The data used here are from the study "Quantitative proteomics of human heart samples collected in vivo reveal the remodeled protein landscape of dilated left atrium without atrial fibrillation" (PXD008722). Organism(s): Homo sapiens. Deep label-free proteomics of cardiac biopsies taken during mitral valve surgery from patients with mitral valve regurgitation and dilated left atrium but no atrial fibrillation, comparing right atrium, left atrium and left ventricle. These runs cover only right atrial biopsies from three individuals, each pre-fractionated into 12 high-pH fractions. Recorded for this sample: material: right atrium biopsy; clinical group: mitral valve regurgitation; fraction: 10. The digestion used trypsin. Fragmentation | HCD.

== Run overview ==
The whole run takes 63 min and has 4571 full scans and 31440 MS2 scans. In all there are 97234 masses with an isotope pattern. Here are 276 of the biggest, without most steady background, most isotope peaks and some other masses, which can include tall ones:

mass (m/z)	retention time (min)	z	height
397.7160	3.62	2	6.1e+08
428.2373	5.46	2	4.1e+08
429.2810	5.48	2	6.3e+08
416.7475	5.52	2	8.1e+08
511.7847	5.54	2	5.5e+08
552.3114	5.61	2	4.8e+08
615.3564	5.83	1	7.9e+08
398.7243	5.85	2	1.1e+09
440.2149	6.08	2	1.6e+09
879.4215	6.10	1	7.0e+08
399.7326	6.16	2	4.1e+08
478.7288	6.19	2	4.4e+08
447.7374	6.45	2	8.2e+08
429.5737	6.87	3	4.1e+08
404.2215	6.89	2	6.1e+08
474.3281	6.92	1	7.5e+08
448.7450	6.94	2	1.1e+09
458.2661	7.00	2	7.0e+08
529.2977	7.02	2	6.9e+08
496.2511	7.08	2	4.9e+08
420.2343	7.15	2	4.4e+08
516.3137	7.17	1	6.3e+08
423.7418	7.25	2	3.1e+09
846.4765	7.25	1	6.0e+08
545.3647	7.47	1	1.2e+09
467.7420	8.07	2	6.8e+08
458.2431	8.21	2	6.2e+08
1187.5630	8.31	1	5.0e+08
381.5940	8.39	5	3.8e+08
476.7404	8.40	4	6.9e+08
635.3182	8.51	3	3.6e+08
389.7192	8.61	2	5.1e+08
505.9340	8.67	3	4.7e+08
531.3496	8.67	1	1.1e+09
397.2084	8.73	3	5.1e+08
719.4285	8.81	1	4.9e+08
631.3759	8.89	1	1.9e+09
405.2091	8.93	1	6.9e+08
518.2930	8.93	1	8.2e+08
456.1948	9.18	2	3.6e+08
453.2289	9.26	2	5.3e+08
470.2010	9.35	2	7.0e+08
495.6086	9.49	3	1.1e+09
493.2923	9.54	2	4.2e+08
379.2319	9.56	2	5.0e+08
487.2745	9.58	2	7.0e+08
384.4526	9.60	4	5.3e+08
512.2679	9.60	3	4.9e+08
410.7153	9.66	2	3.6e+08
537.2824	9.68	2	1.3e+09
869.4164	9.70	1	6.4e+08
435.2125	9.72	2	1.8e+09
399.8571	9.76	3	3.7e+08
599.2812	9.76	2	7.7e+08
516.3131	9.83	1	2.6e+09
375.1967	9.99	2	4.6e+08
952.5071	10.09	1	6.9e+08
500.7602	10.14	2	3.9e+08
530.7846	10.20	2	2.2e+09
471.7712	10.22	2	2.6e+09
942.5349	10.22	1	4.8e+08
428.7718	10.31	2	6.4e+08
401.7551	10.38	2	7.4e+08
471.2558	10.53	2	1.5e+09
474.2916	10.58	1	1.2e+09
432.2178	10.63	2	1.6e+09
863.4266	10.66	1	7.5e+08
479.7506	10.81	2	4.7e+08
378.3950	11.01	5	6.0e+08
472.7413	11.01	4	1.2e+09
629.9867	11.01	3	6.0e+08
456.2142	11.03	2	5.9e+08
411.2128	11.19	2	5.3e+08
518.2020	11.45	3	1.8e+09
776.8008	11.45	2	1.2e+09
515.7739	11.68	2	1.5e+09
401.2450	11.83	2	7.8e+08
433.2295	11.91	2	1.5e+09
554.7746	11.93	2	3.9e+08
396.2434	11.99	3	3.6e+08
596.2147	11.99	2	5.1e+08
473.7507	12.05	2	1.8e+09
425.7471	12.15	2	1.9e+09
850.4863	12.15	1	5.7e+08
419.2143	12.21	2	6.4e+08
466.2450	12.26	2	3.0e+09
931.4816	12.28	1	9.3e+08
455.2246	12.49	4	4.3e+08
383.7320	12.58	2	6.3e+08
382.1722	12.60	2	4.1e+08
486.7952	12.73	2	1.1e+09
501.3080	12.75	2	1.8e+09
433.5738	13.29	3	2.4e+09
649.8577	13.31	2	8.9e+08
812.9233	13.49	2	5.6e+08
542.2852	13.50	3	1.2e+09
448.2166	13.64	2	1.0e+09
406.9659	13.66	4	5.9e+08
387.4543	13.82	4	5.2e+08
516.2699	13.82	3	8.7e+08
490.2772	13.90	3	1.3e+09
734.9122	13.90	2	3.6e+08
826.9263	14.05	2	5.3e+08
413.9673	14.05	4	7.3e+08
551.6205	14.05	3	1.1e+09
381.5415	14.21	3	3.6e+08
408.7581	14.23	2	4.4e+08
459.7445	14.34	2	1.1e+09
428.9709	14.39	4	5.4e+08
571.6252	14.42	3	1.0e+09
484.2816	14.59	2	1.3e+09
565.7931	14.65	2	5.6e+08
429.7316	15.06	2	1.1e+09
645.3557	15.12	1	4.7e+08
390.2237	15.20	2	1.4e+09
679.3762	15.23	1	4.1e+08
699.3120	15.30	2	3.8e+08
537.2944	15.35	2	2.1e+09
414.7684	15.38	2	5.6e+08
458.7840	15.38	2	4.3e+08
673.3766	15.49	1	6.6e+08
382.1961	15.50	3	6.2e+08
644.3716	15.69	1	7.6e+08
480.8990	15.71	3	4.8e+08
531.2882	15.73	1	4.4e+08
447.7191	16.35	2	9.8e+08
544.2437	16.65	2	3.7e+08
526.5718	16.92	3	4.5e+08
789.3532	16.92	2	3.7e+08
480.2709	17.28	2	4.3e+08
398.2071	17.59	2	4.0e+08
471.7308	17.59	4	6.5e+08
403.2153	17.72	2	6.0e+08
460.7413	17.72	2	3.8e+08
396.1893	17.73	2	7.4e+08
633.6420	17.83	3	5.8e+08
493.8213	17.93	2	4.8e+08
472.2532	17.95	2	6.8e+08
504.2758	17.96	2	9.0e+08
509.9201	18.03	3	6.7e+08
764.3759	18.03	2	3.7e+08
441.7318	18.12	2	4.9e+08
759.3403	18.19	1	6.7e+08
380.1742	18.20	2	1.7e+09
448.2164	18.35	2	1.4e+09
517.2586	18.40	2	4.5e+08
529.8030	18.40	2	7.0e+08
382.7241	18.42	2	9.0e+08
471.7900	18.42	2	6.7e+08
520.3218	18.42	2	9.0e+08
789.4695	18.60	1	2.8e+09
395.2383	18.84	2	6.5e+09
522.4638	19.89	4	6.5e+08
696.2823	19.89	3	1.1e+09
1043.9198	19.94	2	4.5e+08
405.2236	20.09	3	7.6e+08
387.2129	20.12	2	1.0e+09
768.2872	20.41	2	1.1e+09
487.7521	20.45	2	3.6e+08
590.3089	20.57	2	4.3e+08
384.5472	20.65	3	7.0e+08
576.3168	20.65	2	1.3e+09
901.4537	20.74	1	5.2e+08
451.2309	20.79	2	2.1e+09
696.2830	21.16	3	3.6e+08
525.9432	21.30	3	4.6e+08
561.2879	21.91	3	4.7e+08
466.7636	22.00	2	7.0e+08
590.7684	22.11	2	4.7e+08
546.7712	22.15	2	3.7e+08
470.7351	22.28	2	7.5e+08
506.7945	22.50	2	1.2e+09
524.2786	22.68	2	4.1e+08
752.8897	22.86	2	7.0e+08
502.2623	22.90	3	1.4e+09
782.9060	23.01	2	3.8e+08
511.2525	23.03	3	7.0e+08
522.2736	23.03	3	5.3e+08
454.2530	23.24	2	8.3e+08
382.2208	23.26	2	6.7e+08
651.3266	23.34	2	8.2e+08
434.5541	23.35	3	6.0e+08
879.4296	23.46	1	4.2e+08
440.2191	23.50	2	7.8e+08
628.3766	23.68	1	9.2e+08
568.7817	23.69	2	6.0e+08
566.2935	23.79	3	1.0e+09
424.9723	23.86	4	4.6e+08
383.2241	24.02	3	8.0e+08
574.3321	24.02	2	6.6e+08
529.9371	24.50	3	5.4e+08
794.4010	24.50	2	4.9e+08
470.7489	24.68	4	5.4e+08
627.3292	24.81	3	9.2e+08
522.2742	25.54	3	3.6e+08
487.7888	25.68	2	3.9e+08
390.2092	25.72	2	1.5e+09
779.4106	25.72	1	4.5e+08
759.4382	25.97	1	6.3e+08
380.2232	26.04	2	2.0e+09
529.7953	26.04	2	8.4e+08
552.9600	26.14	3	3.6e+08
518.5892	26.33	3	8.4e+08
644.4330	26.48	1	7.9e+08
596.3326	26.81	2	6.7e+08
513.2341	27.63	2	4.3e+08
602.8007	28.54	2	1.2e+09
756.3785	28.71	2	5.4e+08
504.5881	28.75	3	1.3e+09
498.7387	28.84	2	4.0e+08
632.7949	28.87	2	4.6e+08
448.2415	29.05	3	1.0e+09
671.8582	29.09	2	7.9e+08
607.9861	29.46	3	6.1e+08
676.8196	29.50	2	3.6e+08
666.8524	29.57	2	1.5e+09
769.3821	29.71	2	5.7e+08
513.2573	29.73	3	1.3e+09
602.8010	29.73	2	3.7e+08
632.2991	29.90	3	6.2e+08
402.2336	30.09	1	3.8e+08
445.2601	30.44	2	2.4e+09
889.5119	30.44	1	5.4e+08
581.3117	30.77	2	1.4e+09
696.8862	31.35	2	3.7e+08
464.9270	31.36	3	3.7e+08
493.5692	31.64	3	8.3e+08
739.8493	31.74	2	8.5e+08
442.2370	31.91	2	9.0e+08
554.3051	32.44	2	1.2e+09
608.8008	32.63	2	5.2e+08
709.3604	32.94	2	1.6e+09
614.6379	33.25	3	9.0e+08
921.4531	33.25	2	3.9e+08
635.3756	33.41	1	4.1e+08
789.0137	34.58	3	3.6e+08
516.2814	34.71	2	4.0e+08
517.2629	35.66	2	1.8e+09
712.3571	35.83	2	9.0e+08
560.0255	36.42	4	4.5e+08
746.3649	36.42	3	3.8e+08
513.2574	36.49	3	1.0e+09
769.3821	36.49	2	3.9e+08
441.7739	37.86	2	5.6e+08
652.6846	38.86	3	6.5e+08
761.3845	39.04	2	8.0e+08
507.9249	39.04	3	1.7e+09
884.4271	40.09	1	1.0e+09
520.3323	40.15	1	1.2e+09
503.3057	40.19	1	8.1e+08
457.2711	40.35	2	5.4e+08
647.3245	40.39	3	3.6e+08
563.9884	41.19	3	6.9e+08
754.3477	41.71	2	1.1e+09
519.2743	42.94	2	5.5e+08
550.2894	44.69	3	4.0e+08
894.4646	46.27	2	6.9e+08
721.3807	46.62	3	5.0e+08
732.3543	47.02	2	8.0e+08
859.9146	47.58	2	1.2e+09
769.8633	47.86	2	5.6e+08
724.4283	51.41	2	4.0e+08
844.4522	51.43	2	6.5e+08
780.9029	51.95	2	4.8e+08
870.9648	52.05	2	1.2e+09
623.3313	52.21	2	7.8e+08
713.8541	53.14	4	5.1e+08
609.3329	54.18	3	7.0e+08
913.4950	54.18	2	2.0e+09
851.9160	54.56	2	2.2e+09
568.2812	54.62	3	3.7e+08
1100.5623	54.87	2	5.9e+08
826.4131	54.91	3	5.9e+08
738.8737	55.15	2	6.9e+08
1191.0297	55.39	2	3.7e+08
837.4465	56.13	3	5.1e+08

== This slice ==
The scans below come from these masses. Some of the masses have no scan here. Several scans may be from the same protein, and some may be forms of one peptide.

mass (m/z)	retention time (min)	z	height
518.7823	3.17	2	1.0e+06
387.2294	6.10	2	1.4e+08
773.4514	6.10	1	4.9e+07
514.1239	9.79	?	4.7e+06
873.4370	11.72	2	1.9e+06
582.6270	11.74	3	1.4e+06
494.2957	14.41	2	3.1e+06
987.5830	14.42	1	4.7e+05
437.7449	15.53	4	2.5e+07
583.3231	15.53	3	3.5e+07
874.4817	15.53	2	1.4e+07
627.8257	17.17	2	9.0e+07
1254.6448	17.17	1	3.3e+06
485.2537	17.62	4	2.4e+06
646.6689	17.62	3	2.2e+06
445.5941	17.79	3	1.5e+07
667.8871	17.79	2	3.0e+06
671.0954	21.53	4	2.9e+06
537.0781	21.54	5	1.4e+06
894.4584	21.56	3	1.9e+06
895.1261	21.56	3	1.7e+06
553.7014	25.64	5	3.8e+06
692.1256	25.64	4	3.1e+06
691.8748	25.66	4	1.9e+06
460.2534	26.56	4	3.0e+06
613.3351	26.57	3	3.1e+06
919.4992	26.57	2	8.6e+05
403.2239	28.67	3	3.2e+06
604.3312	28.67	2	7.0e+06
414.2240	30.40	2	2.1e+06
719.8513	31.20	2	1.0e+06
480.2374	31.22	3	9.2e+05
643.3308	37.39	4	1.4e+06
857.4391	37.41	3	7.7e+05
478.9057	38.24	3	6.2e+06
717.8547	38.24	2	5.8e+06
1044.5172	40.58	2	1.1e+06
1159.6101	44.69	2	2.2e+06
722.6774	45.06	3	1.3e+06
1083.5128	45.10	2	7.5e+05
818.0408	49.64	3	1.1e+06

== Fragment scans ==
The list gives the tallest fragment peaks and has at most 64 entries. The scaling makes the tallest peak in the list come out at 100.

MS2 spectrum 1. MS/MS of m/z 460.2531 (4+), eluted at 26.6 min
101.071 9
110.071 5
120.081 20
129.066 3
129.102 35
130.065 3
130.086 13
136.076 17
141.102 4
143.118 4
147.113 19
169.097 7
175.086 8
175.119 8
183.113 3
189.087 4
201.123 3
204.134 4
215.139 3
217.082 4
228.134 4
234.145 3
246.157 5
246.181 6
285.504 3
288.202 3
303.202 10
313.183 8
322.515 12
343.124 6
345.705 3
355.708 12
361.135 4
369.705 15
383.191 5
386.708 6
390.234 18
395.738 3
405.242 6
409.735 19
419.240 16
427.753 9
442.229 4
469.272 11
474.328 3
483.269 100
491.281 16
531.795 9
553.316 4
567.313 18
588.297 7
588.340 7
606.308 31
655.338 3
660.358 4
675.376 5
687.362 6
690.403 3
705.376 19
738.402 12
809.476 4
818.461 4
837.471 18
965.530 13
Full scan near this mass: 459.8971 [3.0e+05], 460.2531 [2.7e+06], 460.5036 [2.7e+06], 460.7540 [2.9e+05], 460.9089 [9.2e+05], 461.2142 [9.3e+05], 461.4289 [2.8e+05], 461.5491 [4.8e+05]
Possible sequences: {"FPTRVHVQPAVDTSGVK": "99%"}
Marked peaks:
101.071 → immonium Q
110.071 → immonium H
120.081 → immonium F
129.102 → y1-H2O+
130.086 → y1-NH3+
141.102 → int PA-CO
147.113 → y1+
169.097 → int PA
189.087 → int TS
217.082 → int DT
228.134 → int VQ
246.181 → y2+
303.202 → y3+
322.515 → b8+++
361.135 → int DTSG
369.705 → b6++
383.191 → int PAVD
390.234 → y4+
419.240 → b7++
483.269 → b8++
491.281 → y5+
531.795 → b9++
567.313 → b10++
588.297 → y6-H2O+
606.308 → y6+
687.362 → y7-H2O+
690.403 → int PTRVHV
705.376 → y7+
738.402 → b6+
809.476 → a7+
837.471 → b7+
965.530 → b8+

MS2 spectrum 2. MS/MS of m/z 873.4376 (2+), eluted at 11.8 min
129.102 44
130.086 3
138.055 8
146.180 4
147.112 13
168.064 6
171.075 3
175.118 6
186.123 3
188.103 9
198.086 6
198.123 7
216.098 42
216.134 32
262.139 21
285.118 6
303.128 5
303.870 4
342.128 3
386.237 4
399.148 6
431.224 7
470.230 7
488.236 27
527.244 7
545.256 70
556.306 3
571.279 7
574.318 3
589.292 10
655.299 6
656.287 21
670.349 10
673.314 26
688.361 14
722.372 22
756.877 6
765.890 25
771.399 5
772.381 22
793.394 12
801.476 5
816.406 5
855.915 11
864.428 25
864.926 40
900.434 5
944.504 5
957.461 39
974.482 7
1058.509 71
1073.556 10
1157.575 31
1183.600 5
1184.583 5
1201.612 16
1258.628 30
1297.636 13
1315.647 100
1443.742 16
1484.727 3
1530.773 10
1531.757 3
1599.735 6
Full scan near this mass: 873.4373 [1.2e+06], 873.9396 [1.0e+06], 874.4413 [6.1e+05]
Possible sequences: {"NTSKGTVTGQVQGPEDK": "99%"}
Marked peaks:
129.102 → y1-H2O+
130.086 → y1-NH3+
147.112 → y1+
186.123 → int KG
188.103 → a2+
198.086 → b2-H2O+
198.123 → int SK-H2O
216.098 → b2+
216.134 → int SK
262.139 → y2+
285.118 → b3-H2O+
303.128 → b3+
342.128 → int PED
386.237 → int KGTV
399.148 → int GPED
431.224 → b4+
470.230 → b5-H2O+
488.236 → y4+
527.244 → y5-H2O+
545.256 → y5+
571.279 → b6-H2O+
589.292 → b6+
655.299 → y6-H2O+
656.287 → y6-NH3+
670.349 → b7-H2O+
673.314 → y6+
688.361 → b7+
722.372 → y14++
756.877 → y15-H2O++
765.890 → y15++
771.399 → b8-H2O+
772.381 → y7+
816.406 → y16++
864.428 → prec-H2O++
864.926 → prec-NH3++
900.434 → y8+
957.461 → y9+
974.482 → b10+
1058.509 → y10+
1073.556 → b11+
1157.575 → y11+
1183.600 → b12-H2O+
1184.583 → b12-NH3+
1201.612 → b12+
1258.628 → b13+
1297.636 → y13-H2O+
1315.647 → y13+
1443.742 → y14+
1484.727 → b15+
1530.773 → y15+

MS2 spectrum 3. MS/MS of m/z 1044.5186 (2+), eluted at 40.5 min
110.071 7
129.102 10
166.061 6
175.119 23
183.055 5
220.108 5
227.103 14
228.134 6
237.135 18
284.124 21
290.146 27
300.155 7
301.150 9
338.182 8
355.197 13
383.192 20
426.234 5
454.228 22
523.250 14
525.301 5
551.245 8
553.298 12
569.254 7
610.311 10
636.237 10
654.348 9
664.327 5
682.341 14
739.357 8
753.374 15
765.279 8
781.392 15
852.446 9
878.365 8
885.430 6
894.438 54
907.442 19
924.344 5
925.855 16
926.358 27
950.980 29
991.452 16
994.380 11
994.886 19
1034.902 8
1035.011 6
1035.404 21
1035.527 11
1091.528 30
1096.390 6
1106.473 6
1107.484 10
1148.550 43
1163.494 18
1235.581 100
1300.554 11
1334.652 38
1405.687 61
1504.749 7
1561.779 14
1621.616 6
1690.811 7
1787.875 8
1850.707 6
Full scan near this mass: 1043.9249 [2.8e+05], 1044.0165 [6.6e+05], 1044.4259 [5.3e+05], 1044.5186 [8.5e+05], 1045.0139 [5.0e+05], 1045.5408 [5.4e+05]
Possible sequences: {"ADLPEGVAVSGPSPAEFC[+57.0215]RK with an M+1 precursor": "99%"}
Marked peaks:
129.102 → y1-H2O+
227.103 → int PE
228.134 → int GVA
284.124 → int PEG
300.155 → b3+
383.192 → int PEGV
454.228 → int PEGVA
553.298 → int PEGVAV
610.311 → y4+
654.348 → a7+
664.327 → b7-H2O+
682.341 → b7+
739.357 → y5+
753.374 → b8+
781.392 → y15++
852.446 → b9+
885.430 → y17-H2O++
894.438 → y17++
907.442 → y7+
950.980 → y18++
1035.011 → prec-H2O++
1091.528 → y9+
1148.550 → y10+
1235.581 → y11+
1334.652 → y12+
1405.687 → y13+
1504.749 → y14+
1561.779 → y15+
1690.811 → y16+
1787.875 → y17+

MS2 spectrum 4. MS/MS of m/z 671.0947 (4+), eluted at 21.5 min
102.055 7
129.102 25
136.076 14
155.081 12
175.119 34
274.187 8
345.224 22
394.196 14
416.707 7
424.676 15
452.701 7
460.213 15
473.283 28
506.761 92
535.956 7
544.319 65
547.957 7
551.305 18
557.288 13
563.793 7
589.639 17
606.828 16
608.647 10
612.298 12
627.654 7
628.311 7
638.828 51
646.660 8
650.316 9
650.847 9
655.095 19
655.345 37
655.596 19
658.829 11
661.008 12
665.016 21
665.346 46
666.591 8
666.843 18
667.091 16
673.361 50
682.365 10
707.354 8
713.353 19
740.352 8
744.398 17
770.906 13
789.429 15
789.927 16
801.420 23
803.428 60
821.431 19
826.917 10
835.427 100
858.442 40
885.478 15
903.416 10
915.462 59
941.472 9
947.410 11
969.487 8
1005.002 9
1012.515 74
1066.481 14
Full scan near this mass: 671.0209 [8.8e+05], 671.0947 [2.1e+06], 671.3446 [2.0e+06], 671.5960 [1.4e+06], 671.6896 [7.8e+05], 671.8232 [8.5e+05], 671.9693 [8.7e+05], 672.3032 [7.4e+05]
Possible sequences: {"M[+15.9949]TSPSRRPIPC[+57.0215]KLEPGGGAEAQAVR": "99%"}
Marked peaks:
102.055 → immonium E
155.081 → int PG
175.119 → y1+
274.187 → y2+
345.224 → y3+
416.707 → b7++
473.283 → y4+
506.761 → y11++
544.319 → y5+
557.288 → b14+++
589.639 → b15+++
608.647 → b16+++
627.654 → b17+++
628.311 → int PC[+57.0215]KLE
646.660 → b18+++
650.316 → b11++
655.095 → prec-CH4SO++++
655.345 → y6-H2O+
666.591 → prec-H2O++++
666.843 → prec-NH3++++
667.091 → prec-NH3++++ isotope
673.361 → y6+
713.353 → b20+++
744.398 → y7+
770.906 → b13++
801.420 → y8+
826.917 → b14-NH3++
835.427 → b14++
858.442 → y9+
915.462 → y10+
969.487 → b18++
1005.002 → b19++
1012.515 → y11+

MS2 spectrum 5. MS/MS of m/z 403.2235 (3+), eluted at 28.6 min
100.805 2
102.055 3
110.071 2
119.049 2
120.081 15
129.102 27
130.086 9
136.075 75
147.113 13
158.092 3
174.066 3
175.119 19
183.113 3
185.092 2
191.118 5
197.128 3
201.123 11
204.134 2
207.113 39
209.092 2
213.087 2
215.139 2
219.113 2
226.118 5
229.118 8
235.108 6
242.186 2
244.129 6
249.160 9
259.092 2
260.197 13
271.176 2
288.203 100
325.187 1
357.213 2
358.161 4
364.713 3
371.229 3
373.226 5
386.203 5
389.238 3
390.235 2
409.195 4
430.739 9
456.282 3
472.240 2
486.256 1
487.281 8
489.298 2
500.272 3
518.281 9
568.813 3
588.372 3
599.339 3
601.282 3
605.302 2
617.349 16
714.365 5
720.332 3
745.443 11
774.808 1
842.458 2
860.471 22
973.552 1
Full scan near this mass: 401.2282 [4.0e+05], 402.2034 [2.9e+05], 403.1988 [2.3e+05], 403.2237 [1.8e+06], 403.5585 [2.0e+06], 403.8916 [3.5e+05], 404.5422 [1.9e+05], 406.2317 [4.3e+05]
Possible sequences: {"AYIN[+0.9840]KVEELK": "99%"}
Marked peaks:
102.055 → immonium E
129.102 → y1-H2O+
130.086 → y1-NH3+
136.075 → immonium Y
147.113 → y1+
201.123 → int IN[+0.9840]-CO
207.113 → a2+
229.118 → int IN[+0.9840]
235.108 → b2+
242.186 → y2-H2O+
244.129 → int N[+0.9840]K
259.092 → int EE
260.197 → y2+
357.213 → int IN[+0.9840]K
358.161 → int VEE
364.713 → y6-NH3++
371.229 → y3-H2O+
373.226 → y6++
389.238 → y3+
430.739 → y7++
456.282 → int IN[+0.9840]KV
472.240 → int N[+0.9840]KVE
486.256 → int KVEE
487.281 → y8++
500.272 → y4-H2O+
518.281 → y4+
568.813 → y9++
599.339 → y5-H2O+
617.349 → y5+
745.443 → y6+
842.458 → y7-H2O+
860.471 → y7+
973.552 → y8+

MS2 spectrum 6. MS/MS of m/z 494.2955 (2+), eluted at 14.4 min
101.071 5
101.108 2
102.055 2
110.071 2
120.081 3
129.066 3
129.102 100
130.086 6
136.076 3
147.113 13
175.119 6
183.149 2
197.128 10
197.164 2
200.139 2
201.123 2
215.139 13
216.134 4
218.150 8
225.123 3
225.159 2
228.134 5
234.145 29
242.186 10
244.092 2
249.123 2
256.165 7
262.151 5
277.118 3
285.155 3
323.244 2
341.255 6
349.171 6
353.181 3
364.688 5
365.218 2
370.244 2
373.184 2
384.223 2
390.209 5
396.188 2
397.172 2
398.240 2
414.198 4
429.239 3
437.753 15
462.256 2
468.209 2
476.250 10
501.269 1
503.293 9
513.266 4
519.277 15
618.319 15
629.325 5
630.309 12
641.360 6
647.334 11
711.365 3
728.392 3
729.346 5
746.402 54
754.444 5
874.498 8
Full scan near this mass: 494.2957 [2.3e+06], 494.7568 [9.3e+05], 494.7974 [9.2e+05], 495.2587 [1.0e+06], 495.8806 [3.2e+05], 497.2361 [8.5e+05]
Possible sequences: {"IKVQGLN[+0.9840]SK": "99%"}
Marked peaks:
101.071 → immonium Q
101.108 → immonium K
129.102 → y1-H2O+
130.086 → y1-NH3+
147.113 → y1+
200.139 → int VQ-CO
216.134 → y2-H2O+
225.159 → b2-NH3+
228.134 → int VQ
234.145 → y2+
242.186 → b2+
285.155 → int VQG
323.244 → b3-H2O+
341.255 → b3+
349.171 → y3+
398.240 → int VQGL
414.198 → int QGLN[+0.9840]
429.239 → y8-NH3++
437.753 → y8++
462.256 → y4+
501.269 → y5-H2O+
519.277 → y5+
629.325 → y6-H2O+
630.309 → y6-NH3+
647.334 → y6+
728.392 → y7-H2O+
746.402 → y7+
754.444 → b7+
874.498 → y8+

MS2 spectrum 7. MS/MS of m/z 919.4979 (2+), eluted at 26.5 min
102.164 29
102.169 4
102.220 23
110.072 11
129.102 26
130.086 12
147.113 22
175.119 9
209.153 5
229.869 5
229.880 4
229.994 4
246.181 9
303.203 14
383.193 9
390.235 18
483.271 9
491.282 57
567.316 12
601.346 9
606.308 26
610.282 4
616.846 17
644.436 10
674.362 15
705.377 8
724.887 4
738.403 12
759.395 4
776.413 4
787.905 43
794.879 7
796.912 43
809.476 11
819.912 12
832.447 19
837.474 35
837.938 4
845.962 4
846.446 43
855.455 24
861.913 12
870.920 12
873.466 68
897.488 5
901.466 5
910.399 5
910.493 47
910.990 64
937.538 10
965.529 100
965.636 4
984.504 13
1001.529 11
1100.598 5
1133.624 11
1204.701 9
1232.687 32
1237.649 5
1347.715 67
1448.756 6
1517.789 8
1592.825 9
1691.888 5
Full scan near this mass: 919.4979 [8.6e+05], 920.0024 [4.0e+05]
The same neutral mass as scan 1, at another charge and at about the same time. Shared peaks include scan 1's b10++, y1+, y2+, y3+, y4+, y5+, y6+ and y7+.
Possible sequences: {"FPTRVHVQPAVDTSGVK": "99%"}
Marked peaks:
110.072 → immonium H
129.102 → y1-H2O+
130.086 → y1-NH3+
147.113 → y1+
246.181 → y2+
303.203 → y3+
383.193 → int PAVD
390.235 → y4+
483.271 → b8++
491.282 → y5+
567.316 → b10++
601.346 → b5+
606.308 → y6+
616.846 → b11++
674.362 → b12++
705.377 → y7+
724.887 → b13++
738.403 → b6+
759.395 → y8-NH3+
776.413 → y8+
787.905 → b15-H2O++
796.912 → b15++
809.476 → a7+
837.474 → b7+
837.938 → b16-NH3++
845.962 → y16++
846.446 → b16++
855.455 → y9-H2O+
873.466 → y9+
910.493 → prec-H2O++
910.990 → prec-NH3++
937.538 → a8+
965.529 → b8+
984.504 → y10-NH3+
1001.529 → y10+
1100.598 → y11+
1133.624 → b10+
1204.701 → a11+
1232.687 → b11+
1237.649 → y12+
1347.715 → b12+
1448.756 → b13+
1517.789 → b14-H2O+
1592.825 → b15+
1691.888 → b16+

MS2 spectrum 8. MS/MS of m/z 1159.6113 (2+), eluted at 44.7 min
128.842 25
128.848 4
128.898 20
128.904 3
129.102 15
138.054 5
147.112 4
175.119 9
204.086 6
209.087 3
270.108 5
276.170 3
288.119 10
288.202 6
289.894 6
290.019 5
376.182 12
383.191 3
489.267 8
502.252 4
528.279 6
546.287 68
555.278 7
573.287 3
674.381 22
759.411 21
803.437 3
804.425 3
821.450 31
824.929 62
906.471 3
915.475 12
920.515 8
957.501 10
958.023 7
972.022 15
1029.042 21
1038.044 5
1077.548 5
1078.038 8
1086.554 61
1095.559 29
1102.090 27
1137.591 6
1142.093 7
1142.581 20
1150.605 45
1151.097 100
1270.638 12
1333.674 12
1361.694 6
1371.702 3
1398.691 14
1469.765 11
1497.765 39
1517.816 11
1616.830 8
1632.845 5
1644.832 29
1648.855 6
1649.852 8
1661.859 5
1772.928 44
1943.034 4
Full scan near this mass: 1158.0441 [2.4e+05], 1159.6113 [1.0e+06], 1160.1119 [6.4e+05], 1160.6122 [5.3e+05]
Possible sequences: {"DATLTALDRGQQQVFKGLNDK": "99%"}
Marked peaks:
129.102 → y1-H2O+
147.112 → y1+
270.108 → b3-H2O+
276.170 → int FK
288.119 → b3+
376.182 → y3+
383.191 → b4-H2O+
489.267 → y4+
502.252 → b5+
528.279 → y5-H2O+
546.287 → y5+
555.278 → b6-H2O+
573.287 → b6+
674.381 → y6+
759.411 → y13++
803.437 → y7-H2O+
804.425 → y7-NH3+
821.450 → y7+
906.471 → b17-H2O++
915.475 → b17++
920.515 → y8+
957.501 → b9+
972.022 → b18++
1029.042 → b19++
1077.548 → b20-H2O++
1078.038 → b20-NH3++
1086.554 → b20++
1102.090 → y20++
1142.581 → b11+
1150.605 → prec-H2O++
1151.097 → prec-NH3++
1270.638 → b12+
1398.691 → b13+
1469.765 → a14+
1497.765 → b14+
1517.816 → y13+
1616.830 → a15+
1632.845 → y14+
1644.832 → b15+
1772.928 → b16+
1943.034 → b18+

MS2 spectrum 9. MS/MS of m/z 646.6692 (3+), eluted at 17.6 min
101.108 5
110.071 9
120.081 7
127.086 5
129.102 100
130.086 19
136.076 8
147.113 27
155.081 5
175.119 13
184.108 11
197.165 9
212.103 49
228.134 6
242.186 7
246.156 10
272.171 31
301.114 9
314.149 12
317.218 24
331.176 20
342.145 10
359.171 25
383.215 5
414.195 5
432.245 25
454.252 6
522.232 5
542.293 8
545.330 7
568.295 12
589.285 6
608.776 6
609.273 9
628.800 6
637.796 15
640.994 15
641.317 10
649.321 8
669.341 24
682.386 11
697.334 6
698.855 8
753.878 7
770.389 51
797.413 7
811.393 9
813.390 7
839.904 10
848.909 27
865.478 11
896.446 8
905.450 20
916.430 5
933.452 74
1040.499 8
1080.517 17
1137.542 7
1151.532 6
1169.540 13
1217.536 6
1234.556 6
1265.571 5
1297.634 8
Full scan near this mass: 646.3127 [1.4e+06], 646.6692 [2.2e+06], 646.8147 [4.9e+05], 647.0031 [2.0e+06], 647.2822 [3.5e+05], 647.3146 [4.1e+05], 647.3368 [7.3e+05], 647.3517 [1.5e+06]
Possible sequences: {"KLANDVKENEDHLN[+0.9840]GLK": "99%"}
Marked peaks:
101.108 → a1+
110.071 → immonium H
129.102 → y1-H2O+
130.086 → y1-NH3+
147.113 → y1+
242.186 → b2+
301.114 → int AND
317.218 → y3+
414.195 → int LAND
432.245 → y4+
542.293 → b5+
545.330 → y5+
640.994 → prec-NH3+++
649.321 → y11++
682.386 → y6+
697.334 → b12++
698.855 → y12++
753.878 → b13++
797.413 → y7+
811.393 → b14++
813.390 → y14++
839.904 → b15++
848.909 → y15++
896.446 → b16++
905.450 → y16++
1040.499 → y9+
1151.532 → y10-H2O+
1169.540 → y10+
1297.634 → y11+

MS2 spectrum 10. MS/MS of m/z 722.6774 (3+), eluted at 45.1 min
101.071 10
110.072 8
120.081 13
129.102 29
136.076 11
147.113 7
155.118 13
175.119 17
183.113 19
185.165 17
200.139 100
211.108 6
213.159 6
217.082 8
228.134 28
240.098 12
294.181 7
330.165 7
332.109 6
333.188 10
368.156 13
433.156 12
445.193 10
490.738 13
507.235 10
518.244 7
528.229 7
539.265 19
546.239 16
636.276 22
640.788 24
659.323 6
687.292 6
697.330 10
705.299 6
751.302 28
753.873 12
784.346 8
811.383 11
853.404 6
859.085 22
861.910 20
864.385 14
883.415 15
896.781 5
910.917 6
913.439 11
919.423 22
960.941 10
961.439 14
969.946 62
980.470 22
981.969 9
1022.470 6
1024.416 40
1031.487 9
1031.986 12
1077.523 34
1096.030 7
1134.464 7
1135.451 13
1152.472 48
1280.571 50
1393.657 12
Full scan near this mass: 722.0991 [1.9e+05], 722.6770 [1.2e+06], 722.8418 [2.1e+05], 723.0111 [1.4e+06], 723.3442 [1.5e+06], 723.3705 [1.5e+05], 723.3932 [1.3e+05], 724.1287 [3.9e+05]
Possible sequences: {"NLTDTDLIKQC[+57.0215]IDEC[+57.0215]TAR": "99%"}
Marked peaks:
101.071 → immonium Q
175.119 → y1+
200.139 → a2+
211.108 → b2-NH3+
217.082 → int TD
228.134 → b2+
330.165 → int LTD
332.109 → int DTD
433.156 → int TDTD
445.193 → int DTDL
507.235 → y4+
528.229 → b5-NH3+
636.276 → y5+
640.788 → y10++
697.330 → y11++
751.302 → y6+
753.873 → y12++
811.383 → y13++
853.404 → y14-NH3++
861.910 → y14++
864.385 → y7+
910.917 → y15-NH3++
919.423 → y15++
960.941 → b16++
961.439 → y16-NH3++
969.946 → y16++
1024.416 → y8+
1134.464 → y9-H2O+
1135.451 → y9-NH3+
1152.472 → y9+
1280.571 → y10+
1393.657 → y11+

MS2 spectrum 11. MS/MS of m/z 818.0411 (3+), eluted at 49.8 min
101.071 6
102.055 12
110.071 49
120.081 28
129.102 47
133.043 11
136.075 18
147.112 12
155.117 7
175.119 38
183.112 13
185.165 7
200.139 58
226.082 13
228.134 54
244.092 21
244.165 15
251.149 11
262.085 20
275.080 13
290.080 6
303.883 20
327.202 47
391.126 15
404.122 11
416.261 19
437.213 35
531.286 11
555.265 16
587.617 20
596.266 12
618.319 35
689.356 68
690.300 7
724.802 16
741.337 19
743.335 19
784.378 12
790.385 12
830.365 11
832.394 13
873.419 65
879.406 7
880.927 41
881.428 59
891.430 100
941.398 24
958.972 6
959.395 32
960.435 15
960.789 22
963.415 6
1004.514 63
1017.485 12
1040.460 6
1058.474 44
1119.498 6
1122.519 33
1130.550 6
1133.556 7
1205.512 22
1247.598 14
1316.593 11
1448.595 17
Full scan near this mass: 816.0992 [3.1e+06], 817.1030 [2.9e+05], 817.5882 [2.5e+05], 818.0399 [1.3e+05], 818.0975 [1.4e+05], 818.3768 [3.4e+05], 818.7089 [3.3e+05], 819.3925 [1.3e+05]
Possible sequences: {"ELHSEFSEVM[+15.9949]NEIW[+15.9949]ASDQIR": "90%"}
Marked peaks:
101.071 → immonium Q
102.055 → a1+
110.071 → immonium H
120.081 → immonium F
175.119 → y1+
226.082 → int NE-H2O
244.092 → int NE
251.149 → int LH
262.085 → int M[+15.9949]N
391.126 → int M[+15.9949]NE
416.261 → y3+
437.213 → y7-H2O++
531.286 → y4+
596.266 → b5+
618.319 → y5+
689.356 → y6+
724.802 → b12++
743.335 → b6+
830.365 → b7+
873.419 → y7-H2O+
891.430 → y7+
941.398 → b8-H2O+
1004.514 → y8+
1040.460 → b9-H2O+
1058.474 → b9+
1133.556 → y9+
1205.512 → b10+
1247.598 → y10+
1448.595 → b12+

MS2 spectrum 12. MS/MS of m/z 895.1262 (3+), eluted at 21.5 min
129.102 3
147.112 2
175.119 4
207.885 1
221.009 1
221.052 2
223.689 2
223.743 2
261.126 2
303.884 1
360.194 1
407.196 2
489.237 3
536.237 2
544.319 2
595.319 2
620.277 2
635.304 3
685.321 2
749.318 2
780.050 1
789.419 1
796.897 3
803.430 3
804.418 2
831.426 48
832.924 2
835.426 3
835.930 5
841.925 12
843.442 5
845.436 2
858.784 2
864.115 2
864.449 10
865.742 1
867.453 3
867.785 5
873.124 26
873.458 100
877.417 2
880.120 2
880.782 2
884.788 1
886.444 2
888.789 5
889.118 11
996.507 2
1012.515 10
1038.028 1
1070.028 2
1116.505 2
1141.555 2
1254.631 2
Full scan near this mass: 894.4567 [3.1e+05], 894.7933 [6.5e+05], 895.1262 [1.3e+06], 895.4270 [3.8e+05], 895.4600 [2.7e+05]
Possible sequences: {"M[+15.9949]TSPSRRPIPC[+57.0215]KLEPGGGAEAQAVR with an M+2 precursor": "55%"}
Marked peaks:
175.119 → y1+
544.319 → y5+
835.426 → b14++
835.930 → b14++ isotope
873.124 → prec-CH4SO+++
873.458 → prec-CH4SO+++ isotope
1012.515 → y11+
1141.555 → y12+
1254.631 → y13+

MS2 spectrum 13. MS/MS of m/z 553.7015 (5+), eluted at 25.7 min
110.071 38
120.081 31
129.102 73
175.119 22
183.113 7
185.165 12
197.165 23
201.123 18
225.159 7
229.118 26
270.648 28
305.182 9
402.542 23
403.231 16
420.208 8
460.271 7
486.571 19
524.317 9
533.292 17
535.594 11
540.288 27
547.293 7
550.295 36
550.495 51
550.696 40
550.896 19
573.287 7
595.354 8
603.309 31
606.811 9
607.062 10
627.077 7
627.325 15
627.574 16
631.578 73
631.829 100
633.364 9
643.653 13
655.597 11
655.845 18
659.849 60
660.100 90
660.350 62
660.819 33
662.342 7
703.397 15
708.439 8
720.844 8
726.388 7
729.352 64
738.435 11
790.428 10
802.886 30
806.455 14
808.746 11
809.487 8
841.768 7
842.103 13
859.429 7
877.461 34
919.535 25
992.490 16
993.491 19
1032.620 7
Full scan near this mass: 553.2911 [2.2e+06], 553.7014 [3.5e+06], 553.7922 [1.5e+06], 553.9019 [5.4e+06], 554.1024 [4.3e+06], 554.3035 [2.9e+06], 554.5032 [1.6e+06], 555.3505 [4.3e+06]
Possible sequences: {"KIVIRPEPNLFHDGREHSVHVER": "99%"}
Marked peaks:
110.071 → immonium H
120.081 → immonium F
175.119 → y1+
225.159 → b2-NH3+
270.648 → y4++
402.542 → y10+++
403.231 → y3+
486.571 → y12+++
524.317 → b9++
535.594 → y13+++
540.288 → y4+
550.295 → prec-NH3^5
550.495 → prec-NH3^5 isotope
550.696 → prec-NH3^5 2nd isotope
550.896 → prec-NH3^5 3rd isotope
573.287 → y14+++
603.309 → y10++
643.653 → y16+++
660.819 → y11++
720.844 → y12-NH3++
726.388 → y6+
729.352 → y12++
802.886 → y13++
808.746 → y20+++
841.768 → y21+++
842.103 → y21+++ isotope
859.429 → y14++
992.490 → y8+
993.491 → y8+ isotope
Another precursor seems to contribute: LDSSAVLDTGK/2 at m/z 553.29, with b2+ 229.118, y3+ 305.182, y4+ 420.208, y5+ 533.292, y7+ 703.397, y8+ 790.428, y9+ 877.461

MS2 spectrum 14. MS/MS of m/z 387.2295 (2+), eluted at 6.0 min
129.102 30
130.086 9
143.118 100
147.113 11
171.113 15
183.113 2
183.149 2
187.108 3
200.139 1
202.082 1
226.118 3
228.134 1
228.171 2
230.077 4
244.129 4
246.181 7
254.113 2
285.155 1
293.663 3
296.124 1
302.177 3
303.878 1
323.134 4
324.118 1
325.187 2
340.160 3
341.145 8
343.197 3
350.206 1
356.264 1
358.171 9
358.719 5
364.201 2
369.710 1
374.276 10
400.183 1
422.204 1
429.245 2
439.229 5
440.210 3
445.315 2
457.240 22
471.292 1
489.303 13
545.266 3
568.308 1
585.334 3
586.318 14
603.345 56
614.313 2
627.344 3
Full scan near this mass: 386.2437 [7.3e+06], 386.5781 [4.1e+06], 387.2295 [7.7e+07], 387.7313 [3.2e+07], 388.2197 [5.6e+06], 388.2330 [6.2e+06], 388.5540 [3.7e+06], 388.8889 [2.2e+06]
Possible sequences: {"GLNDKVK": "99%"}
Marked peaks:
129.102 → y1-H2O+
130.086 → y1-NH3+
143.118 → a2+
147.113 → y1+
171.113 → b2+
200.139 → int LN-CO
202.082 → int ND-CO
228.134 → int LN
228.171 → y2-H2O+
230.077 → int ND
244.129 → int DK
246.181 → y2+
285.155 → b3+
293.663 → y5-NH3++
302.177 → y5++
343.197 → int DKV
350.206 → y6-NH3++
356.264 → y3-H2O+
358.171 → int NDK
358.719 → y6++
374.276 → y3+
400.183 → b4+
457.240 → int NDKV
471.292 → y4-H2O+
489.303 → y4+
585.334 → y5-H2O+
586.318 → y5-NH3+
603.345 → y5+
627.344 → b6+

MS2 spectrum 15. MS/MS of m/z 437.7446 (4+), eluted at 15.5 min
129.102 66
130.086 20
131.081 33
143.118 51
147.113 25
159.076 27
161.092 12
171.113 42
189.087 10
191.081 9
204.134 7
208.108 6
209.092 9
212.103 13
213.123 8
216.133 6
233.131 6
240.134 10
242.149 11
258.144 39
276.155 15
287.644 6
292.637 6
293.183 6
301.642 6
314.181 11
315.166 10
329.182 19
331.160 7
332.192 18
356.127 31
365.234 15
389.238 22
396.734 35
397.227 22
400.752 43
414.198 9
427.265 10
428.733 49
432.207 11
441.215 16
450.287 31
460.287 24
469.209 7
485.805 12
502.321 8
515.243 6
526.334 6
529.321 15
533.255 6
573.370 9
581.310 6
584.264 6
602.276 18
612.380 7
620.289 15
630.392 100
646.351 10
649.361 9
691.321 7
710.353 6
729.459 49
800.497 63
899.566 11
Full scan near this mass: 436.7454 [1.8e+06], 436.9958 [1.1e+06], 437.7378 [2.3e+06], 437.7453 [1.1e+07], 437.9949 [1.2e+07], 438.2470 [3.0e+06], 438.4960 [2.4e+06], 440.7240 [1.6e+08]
Possible sequences: {"TSKDTSASAVAVGLKQGK": "99%"}
Marked peaks:
129.102 → y1-H2O+
130.086 → y1-NH3+
131.081 → int SA-CO
143.118 → int AV-CO
147.113 → y1+
159.076 → int SA
161.092 → a2+
171.113 → int AV
189.087 → b2+
204.134 → y2+
216.133 → int SK
240.134 → int SAV-H2O
242.149 → int AVA
258.144 → int SAV
301.642 → b6-H2O++
314.181 → y3-H2O+
315.166 → y3-NH3+
329.182 → int ASAV
331.160 → int SKD
332.192 → y3+
365.234 → y7++
400.752 → y8++
414.198 → b4-H2O+
427.265 → int GLKQ
432.207 → b4+
450.287 → y9++
460.287 → y4+
485.805 → y10++
515.243 → b5-H2O+
529.321 → y11++
533.255 → b5+
573.370 → y5+
602.276 → b6-H2O+
620.289 → b6+
630.392 → y6+
691.321 → b7+
729.459 → y7+
800.497 → y8+
899.566 → y9+

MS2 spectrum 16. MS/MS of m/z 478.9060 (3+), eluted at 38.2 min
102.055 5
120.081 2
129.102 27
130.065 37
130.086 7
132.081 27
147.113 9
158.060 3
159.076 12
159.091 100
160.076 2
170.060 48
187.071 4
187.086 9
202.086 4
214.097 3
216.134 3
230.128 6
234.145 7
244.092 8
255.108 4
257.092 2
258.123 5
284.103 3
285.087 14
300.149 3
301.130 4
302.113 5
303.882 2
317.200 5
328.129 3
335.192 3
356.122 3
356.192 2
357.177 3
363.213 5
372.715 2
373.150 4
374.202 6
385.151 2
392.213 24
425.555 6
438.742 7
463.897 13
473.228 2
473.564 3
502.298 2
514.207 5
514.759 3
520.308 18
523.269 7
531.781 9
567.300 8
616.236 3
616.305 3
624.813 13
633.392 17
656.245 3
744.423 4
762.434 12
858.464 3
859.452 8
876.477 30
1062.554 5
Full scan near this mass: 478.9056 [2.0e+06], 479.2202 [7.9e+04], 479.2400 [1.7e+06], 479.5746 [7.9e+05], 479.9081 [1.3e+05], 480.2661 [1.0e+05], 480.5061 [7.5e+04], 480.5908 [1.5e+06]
Possible sequences: {"WDAWNELKGTSK": "99%"}
Marked peaks:
102.055 → immonium E
129.102 → y1-H2O+
130.086 → y1-NH3+
147.113 → y1+
159.076 → int GT
159.091 → immonium W
187.071 → int DA
216.134 → y2-H2O+
230.128 → int AW-CO
234.145 → y2+
244.092 → int NE
258.123 → int AW
284.103 → b2-H2O+
301.130 → int WN
302.113 → b2+
317.200 → y6++
335.192 → y3+
357.177 → int NEL
372.715 → y7-H2O++
373.150 → b3+
374.202 → y4-H2O+
392.213 → y4+
438.742 → y8++
473.228 → prec-NH3+++
473.564 → prec-NH3+++ isotope
502.298 → y5-H2O+
520.308 → y5+
523.269 → y9-NH3++
531.781 → y9++
567.300 → y10++
616.305 → y11-NH3++
624.813 → y11++
633.392 → y6+
656.245 → b5-NH3+
744.423 → y7-H2O+
762.434 → y7+
858.464 → y8-H2O+
859.452 → y8-NH3+
876.477 → y8+
1062.554 → y9+

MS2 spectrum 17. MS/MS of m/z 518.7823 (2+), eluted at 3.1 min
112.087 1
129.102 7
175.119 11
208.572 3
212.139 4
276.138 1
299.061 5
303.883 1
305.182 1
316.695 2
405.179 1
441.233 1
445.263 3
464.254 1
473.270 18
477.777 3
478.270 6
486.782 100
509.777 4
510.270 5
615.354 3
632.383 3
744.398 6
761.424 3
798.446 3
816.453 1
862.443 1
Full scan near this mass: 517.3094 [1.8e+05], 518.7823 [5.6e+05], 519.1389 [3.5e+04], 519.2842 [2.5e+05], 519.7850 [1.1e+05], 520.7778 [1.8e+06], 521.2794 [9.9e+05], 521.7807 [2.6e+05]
Possible sequences: {"M[+15.9949]KESITRR": "99%"}
Marked peaks:
112.087 → immonium R-NH3
175.119 → y1+
212.139 → b2-CH4SO+
276.138 → b2+
316.695 → y5++
405.179 → b3+
445.263 → y7++
486.782 → prec-CH4SO++
509.777 → prec-H2O++
510.270 → prec-NH3++
615.354 → y5-NH3+
632.383 → y5+
744.398 → y6-NH3+
761.424 → y6+
798.446 → b7-CH4SO+
862.443 → b7+

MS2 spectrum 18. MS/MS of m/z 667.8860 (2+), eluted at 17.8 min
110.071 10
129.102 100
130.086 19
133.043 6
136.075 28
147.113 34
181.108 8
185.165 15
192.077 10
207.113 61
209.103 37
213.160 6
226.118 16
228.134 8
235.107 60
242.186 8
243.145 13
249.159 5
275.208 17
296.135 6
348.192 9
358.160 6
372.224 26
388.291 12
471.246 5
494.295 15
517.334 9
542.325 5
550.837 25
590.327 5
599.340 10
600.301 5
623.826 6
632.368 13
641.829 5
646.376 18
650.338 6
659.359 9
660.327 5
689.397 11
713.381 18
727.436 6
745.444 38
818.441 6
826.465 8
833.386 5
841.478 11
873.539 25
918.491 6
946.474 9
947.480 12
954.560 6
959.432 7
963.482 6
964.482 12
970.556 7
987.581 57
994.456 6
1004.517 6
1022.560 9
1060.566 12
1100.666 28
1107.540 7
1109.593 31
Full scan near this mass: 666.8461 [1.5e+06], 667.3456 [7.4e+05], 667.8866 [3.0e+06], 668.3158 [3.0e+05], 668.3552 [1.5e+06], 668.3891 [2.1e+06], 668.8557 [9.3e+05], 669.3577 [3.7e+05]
Against scan 5, the neutral mass is about 127.11 Da heavier. Shared peaks include scan 5's b2+ and y1+. Moved by the same mass, divided by the ion's charge: scan 5's y7+ to 987.581 (y8+ here), y7++ to 494.295 (y8++ here), y8+ to 1100.666 (y9+ here), y8++ to 550.837 (y9++ here), y9++ to 632.368 (y10++ here).
Possible sequences: {"AYINKVEELKK": "99%"}
Marked peaks:
129.102 → y1-H2O+
130.086 → y1-NH3+
136.075 → immonium Y
147.113 → y1+
207.113 → a2+
228.134 → int IN
235.107 → b2+
242.186 → int LK
243.145 → int NK
275.208 → y2+
348.192 → b3+
358.160 → int VEE
388.291 → y3+
471.246 → int VEEL
494.295 → y8++
517.334 → y4+
542.325 → y9-NH3++
550.837 → y9++
590.327 → b5+
632.368 → y10++
646.376 → y5+
689.397 → b6+
727.436 → y6-H2O+
745.444 → y6+
818.441 → b7+
873.539 → y7+
947.480 → b8+
970.556 → y8-NH3+
987.581 → y8+
1060.566 → b9+
1100.666 → y9+

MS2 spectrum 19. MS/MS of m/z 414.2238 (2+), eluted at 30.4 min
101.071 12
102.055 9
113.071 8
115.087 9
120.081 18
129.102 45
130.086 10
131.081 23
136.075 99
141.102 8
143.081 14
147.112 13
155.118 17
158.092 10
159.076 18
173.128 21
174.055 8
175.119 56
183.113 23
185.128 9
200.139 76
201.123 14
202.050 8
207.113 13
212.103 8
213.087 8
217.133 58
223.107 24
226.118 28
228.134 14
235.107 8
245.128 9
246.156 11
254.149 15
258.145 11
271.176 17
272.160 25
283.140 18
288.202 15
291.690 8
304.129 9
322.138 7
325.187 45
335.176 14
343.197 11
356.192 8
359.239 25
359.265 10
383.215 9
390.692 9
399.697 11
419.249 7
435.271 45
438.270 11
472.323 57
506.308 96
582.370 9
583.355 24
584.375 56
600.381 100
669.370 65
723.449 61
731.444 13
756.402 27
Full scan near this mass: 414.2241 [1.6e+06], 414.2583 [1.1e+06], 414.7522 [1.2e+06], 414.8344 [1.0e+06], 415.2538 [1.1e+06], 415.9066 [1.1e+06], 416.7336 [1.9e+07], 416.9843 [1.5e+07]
Possible sequences: {"ASYAFLR": "99%"}
Marked peaks:
120.081 → immonium F
131.081 → a2+
136.075 → immonium Y
158.092 → y1-NH3+
159.076 → b2+
175.119 → y1+
271.176 → y2-NH3+
288.202 → y2+
304.129 → b3-H2O+
322.138 → b3+
435.271 → y3+
506.308 → y4+
669.370 → y5+
756.402 → y6+

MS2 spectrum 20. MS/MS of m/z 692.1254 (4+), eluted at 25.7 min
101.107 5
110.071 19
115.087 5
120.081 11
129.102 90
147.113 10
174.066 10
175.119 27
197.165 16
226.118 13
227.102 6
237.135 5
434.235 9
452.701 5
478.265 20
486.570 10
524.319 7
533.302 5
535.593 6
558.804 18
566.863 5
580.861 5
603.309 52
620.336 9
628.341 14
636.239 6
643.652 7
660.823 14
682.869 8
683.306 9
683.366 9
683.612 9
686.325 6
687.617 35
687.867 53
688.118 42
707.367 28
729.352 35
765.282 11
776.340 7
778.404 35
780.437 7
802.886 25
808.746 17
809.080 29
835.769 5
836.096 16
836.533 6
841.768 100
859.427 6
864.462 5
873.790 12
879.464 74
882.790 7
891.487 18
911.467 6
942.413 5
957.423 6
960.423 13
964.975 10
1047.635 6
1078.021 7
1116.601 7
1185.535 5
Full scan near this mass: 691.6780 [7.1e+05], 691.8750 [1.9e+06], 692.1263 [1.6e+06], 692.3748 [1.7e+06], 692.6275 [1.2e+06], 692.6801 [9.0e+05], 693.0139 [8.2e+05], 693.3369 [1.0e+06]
Possible sequences: {"KIVIRPEPNLFHDGREHSVHVER with an M+1 precursor": "99%"}
Marked peaks:
101.107 → a1+
110.071 → immonium H
120.081 → immonium F
175.119 → y1+
227.102 → int PE
237.135 → int VH
486.570 → y12+++
524.319 → b9++
535.593 → y13+++
580.861 → b10++
603.309 → y10++
643.652 → y16+++
660.823 → y11++
687.617 → prec-NH3++++
687.867 → prec-NH3++++ isotope
688.118 → prec-NH3++++ 2nd isotope
729.352 → y12++
780.437 → b13++
802.886 → y13++
808.746 → y20+++
809.080 → y20+++ isotope
836.533 → b7+
841.768 → y21+++
859.427 → y14++
879.464 → y22+++
964.975 → y16++
1047.635 → b9+
1078.021 → y18++

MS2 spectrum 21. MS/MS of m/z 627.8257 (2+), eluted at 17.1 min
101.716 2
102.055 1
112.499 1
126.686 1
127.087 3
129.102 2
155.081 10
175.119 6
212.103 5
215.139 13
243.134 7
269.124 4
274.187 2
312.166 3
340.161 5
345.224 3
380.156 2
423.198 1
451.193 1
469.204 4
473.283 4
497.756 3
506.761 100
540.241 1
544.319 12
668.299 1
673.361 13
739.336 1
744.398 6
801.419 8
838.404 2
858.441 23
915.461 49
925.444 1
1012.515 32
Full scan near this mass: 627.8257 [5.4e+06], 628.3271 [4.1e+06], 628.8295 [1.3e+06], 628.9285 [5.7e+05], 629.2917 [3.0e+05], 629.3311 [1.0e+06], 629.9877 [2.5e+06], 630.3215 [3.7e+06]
Against scan 4, this peptide measures about 1426.71 Da lighter. Recurring here: scan 4's y5+, y6+, y7+, y8+, y9+, y10+, y11+ and y11++.
Possible sequences: {"LEPGGGAEAQAVR": "99%"}
Marked peaks:
102.055 → immonium E
127.087 → int PG-CO
155.081 → int PG
175.119 → y1+
212.103 → int PGG
215.139 → a2+
243.134 → b2+
269.124 → int PGGG
274.187 → y2+
340.161 → int PGGGA
345.224 → y3+
469.204 → int PGGGAE
473.283 → y4+
497.756 → y11-H2O++
506.761 → y11++
544.319 → y5+
673.361 → y6+
744.398 → y7+
801.419 → y8+
858.441 → y9+
915.461 → y10+
1012.515 → y11+

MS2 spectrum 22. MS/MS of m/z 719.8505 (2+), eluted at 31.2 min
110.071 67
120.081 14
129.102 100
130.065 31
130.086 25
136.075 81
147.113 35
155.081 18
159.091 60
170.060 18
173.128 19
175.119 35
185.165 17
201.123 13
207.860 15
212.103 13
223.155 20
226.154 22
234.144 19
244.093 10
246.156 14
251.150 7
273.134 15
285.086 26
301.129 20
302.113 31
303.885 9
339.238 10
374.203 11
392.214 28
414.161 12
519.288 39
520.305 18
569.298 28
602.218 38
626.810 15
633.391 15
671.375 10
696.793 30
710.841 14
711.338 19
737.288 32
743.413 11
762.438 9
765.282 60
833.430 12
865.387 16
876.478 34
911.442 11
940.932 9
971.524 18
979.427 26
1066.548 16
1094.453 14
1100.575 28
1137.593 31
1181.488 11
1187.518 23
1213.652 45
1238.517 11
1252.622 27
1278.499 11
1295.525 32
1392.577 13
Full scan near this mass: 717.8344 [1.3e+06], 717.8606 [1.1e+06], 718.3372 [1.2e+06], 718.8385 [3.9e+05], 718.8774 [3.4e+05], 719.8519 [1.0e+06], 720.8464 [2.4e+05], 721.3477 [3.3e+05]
Compared with scan 16, the neutral mass is about 3.99 Da heavier. The peaks in common include that scan's b2+, y1+, y2+, y4+, y5+, y6+, y7+ and y8+. Shifted by that mass, divided by the ion's charge: scan 16's y9+ to 1066.548, y10++ to 569.298, y11++ to 626.810.
Possible sequences: {"WDAW[+3.9949]NELKGTSK": "90%"}
Marked peaks:
129.102 → y1-H2O+
130.086 → y1-NH3+
147.113 → y1+
159.091 → immonium W
234.144 → y2+
302.113 → b2+
374.203 → y4-H2O+
392.214 → y4+
520.305 → y5+
569.298 → y10++
626.810 → y11++
633.391 → y6+
710.841 → prec-H2O++
711.338 → prec-NH3++
762.438 → y7+
876.478 → y8+
1066.548 → y9+
1137.593 → y10+
1252.622 → y11+

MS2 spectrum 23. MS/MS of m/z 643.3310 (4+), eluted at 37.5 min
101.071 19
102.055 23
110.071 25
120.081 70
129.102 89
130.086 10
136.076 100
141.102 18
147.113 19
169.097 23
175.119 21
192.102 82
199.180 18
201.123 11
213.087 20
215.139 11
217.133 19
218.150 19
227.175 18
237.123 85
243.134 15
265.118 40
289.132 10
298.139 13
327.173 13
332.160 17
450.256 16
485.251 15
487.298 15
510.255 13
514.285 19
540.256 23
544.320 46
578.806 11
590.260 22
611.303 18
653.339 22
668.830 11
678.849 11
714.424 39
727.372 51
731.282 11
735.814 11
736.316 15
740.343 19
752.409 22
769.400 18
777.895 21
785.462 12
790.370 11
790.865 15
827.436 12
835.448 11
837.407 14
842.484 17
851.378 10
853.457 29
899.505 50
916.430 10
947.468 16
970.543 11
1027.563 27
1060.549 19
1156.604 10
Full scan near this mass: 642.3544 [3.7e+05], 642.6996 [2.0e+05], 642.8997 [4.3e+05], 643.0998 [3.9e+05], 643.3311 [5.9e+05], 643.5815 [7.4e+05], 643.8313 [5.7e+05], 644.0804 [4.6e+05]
Possible sequences: {"YTPAYAHLVTPAEEGAGGAGLGPSKR": "99%"}
Marked peaks:
102.055 → immonium E
110.071 → immonium H
136.076 → immonium Y
141.102 → int PA-CO
169.097 → int PA
175.119 → y1+
201.123 → int VT
237.123 → a2+
265.118 → b2+
298.139 → int PAE
332.160 → int PAY
450.256 → y10++
485.251 → y16+++
487.298 → y4+
514.285 → y12++
540.256 → int PAYAH
544.320 → y5+
578.806 → y13++
653.339 → int PAYAHL
678.849 → y15++
714.424 → y7+
727.372 → y16++
769.400 → y24+++
777.895 → y17++
785.462 → y8+
827.436 → y18++
842.484 → y9+
899.505 → y10+
970.543 → y11+
1027.563 → y12+
1060.549 → y22-H2O++
1156.604 → y13+

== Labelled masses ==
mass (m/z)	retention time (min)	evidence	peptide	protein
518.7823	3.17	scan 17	M[+15.9949]KESITRR	FLNC
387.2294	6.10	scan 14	GLNDKVK	HADHA
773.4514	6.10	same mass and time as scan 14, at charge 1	GLNDKVK	HADHA
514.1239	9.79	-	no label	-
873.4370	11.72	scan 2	NTSKGTVTGQVQGPEDK	ACYP2
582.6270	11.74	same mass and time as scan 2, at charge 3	NTSKGTVTGQVQGPEDK	ACYP2
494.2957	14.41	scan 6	IKVQGLN[+0.9840]SK	FLNC
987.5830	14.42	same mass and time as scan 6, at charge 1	IKVQGLN[+0.9840]SK	FLNC
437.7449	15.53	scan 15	TSKDTSASAVAVGLKQGK	HADHA
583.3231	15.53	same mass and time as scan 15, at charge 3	TSKDTSASAVAVGLKQGK	HADHA
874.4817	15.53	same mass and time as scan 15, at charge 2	TSKDTSASAVAVGLKQGK	HADHA
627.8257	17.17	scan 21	LEPGGGAEAQAVR	FLNC
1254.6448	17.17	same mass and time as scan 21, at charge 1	LEPGGGAEAQAVR	FLNC
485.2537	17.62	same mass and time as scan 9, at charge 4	KLANDVKENEDHLN[+0.9840]GLK	LAMA2
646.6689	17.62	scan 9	KLANDVKENEDHLN[+0.9840]GLK	LAMA2
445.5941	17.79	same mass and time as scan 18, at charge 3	AYINKVEELKK	DBI
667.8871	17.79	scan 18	AYINKVEELKK	DBI
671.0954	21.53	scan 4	M[+15.9949]TSPSRRPIPC[+57.0215]KLEPGGGAEAQAVR	FLNC
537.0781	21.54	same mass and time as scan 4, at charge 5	M[+15.9949]TSPSRRPIPC[+57.0215]KLEPGGGAEAQAVR	FLNC
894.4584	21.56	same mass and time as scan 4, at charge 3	M[+15.9949]TSPSRRPIPC[+57.0215]KLEPGGGAEAQAVR	FLNC
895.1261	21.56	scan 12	M[+15.9949]TSPSRRPIPC[+57.0215]KLEPGGGAEAQAVR with an M+2 precursor (uncertain)	FLNC, if the peptide is right
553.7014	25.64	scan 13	KIVIRPEPNLFHDGREHSVHVER	LAMA2
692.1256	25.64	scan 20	KIVIRPEPNLFHDGREHSVHVER with an M+1 precursor	LAMA2
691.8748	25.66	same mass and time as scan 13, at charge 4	KIVIRPEPNLFHDGREHSVHVER	LAMA2
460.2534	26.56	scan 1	FPTRVHVQPAVDTSGVK	FLNC
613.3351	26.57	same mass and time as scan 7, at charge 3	FPTRVHVQPAVDTSGVK	FLNC
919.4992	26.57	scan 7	FPTRVHVQPAVDTSGVK	FLNC
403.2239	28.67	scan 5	AYIN[+0.9840]KVEELK	DBI
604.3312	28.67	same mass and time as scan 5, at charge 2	AYIN[+0.9840]KVEELK	DBI
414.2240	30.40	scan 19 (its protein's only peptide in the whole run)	ASYAFLR	LRRC14 (rests on one peptide)
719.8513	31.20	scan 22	WDAW[+3.9949]NELKGTSK	DBI
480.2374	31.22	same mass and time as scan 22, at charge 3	WDAW[+3.9949]NELKGTSK	DBI
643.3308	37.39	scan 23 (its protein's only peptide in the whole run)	YTPAYAHLVTPAEEGAGGAGLGPSKR	PEX5 (rests on one peptide)
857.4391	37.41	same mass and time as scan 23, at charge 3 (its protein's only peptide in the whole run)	YTPAYAHLVTPAEEGAGGAGLGPSKR	PEX5 (rests on one peptide)
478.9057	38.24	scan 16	WDAWNELKGTSK	DBI
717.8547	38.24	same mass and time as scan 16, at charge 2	WDAWNELKGTSK	DBI
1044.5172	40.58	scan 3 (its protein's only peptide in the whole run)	ADLPEGVAVSGPSPAEFC[+57.0215]RK with an M+1 precursor	RHOT2 (rests on one peptide)
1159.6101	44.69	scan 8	DATLTALDRGQQQVFKGLNDK	HADHA
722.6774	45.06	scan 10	NLTDTDLIKQC[+57.0215]IDEC[+57.0215]TAR	LYRM1
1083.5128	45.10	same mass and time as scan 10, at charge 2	NLTDTDLIKQC[+57.0215]IDEC[+57.0215]TAR	LYRM1
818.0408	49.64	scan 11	ELHSEFSEVM[+15.9949]NEIW[+15.9949]ASDQIR	HADHA

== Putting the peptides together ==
- Scans 1, 4, 6, 7, 17 and 21: 5 peptides of Filamin-C (FLNC, Q14315). These scans cover residues 969-977, 1003-1027, 1238-1254 and 2134-2141 of its 2725 residues. Scan 12 may belong here too.
- Scans 5, 16, 18 and 22: 3 peptides of Acyl-CoA-binding protein (DBI, P07108). These scans cover residues 56-67 and 73-83 of its 87 residues.
- Scans 8, 11, 14 and 15: 4 peptides of Trifunctional enzyme subunit alpha, mitochondrial (HADHA, P40939). These scans cover residues 67-86, 391-413 and 517-534 of its 763 residues.
- Scans 9, 13 and 20: 2 peptides of Laminin subunit alpha-2 (LAMA2, P24043). These scans cover residues 1983-1999 and 2608-2630 of its 3122 residues.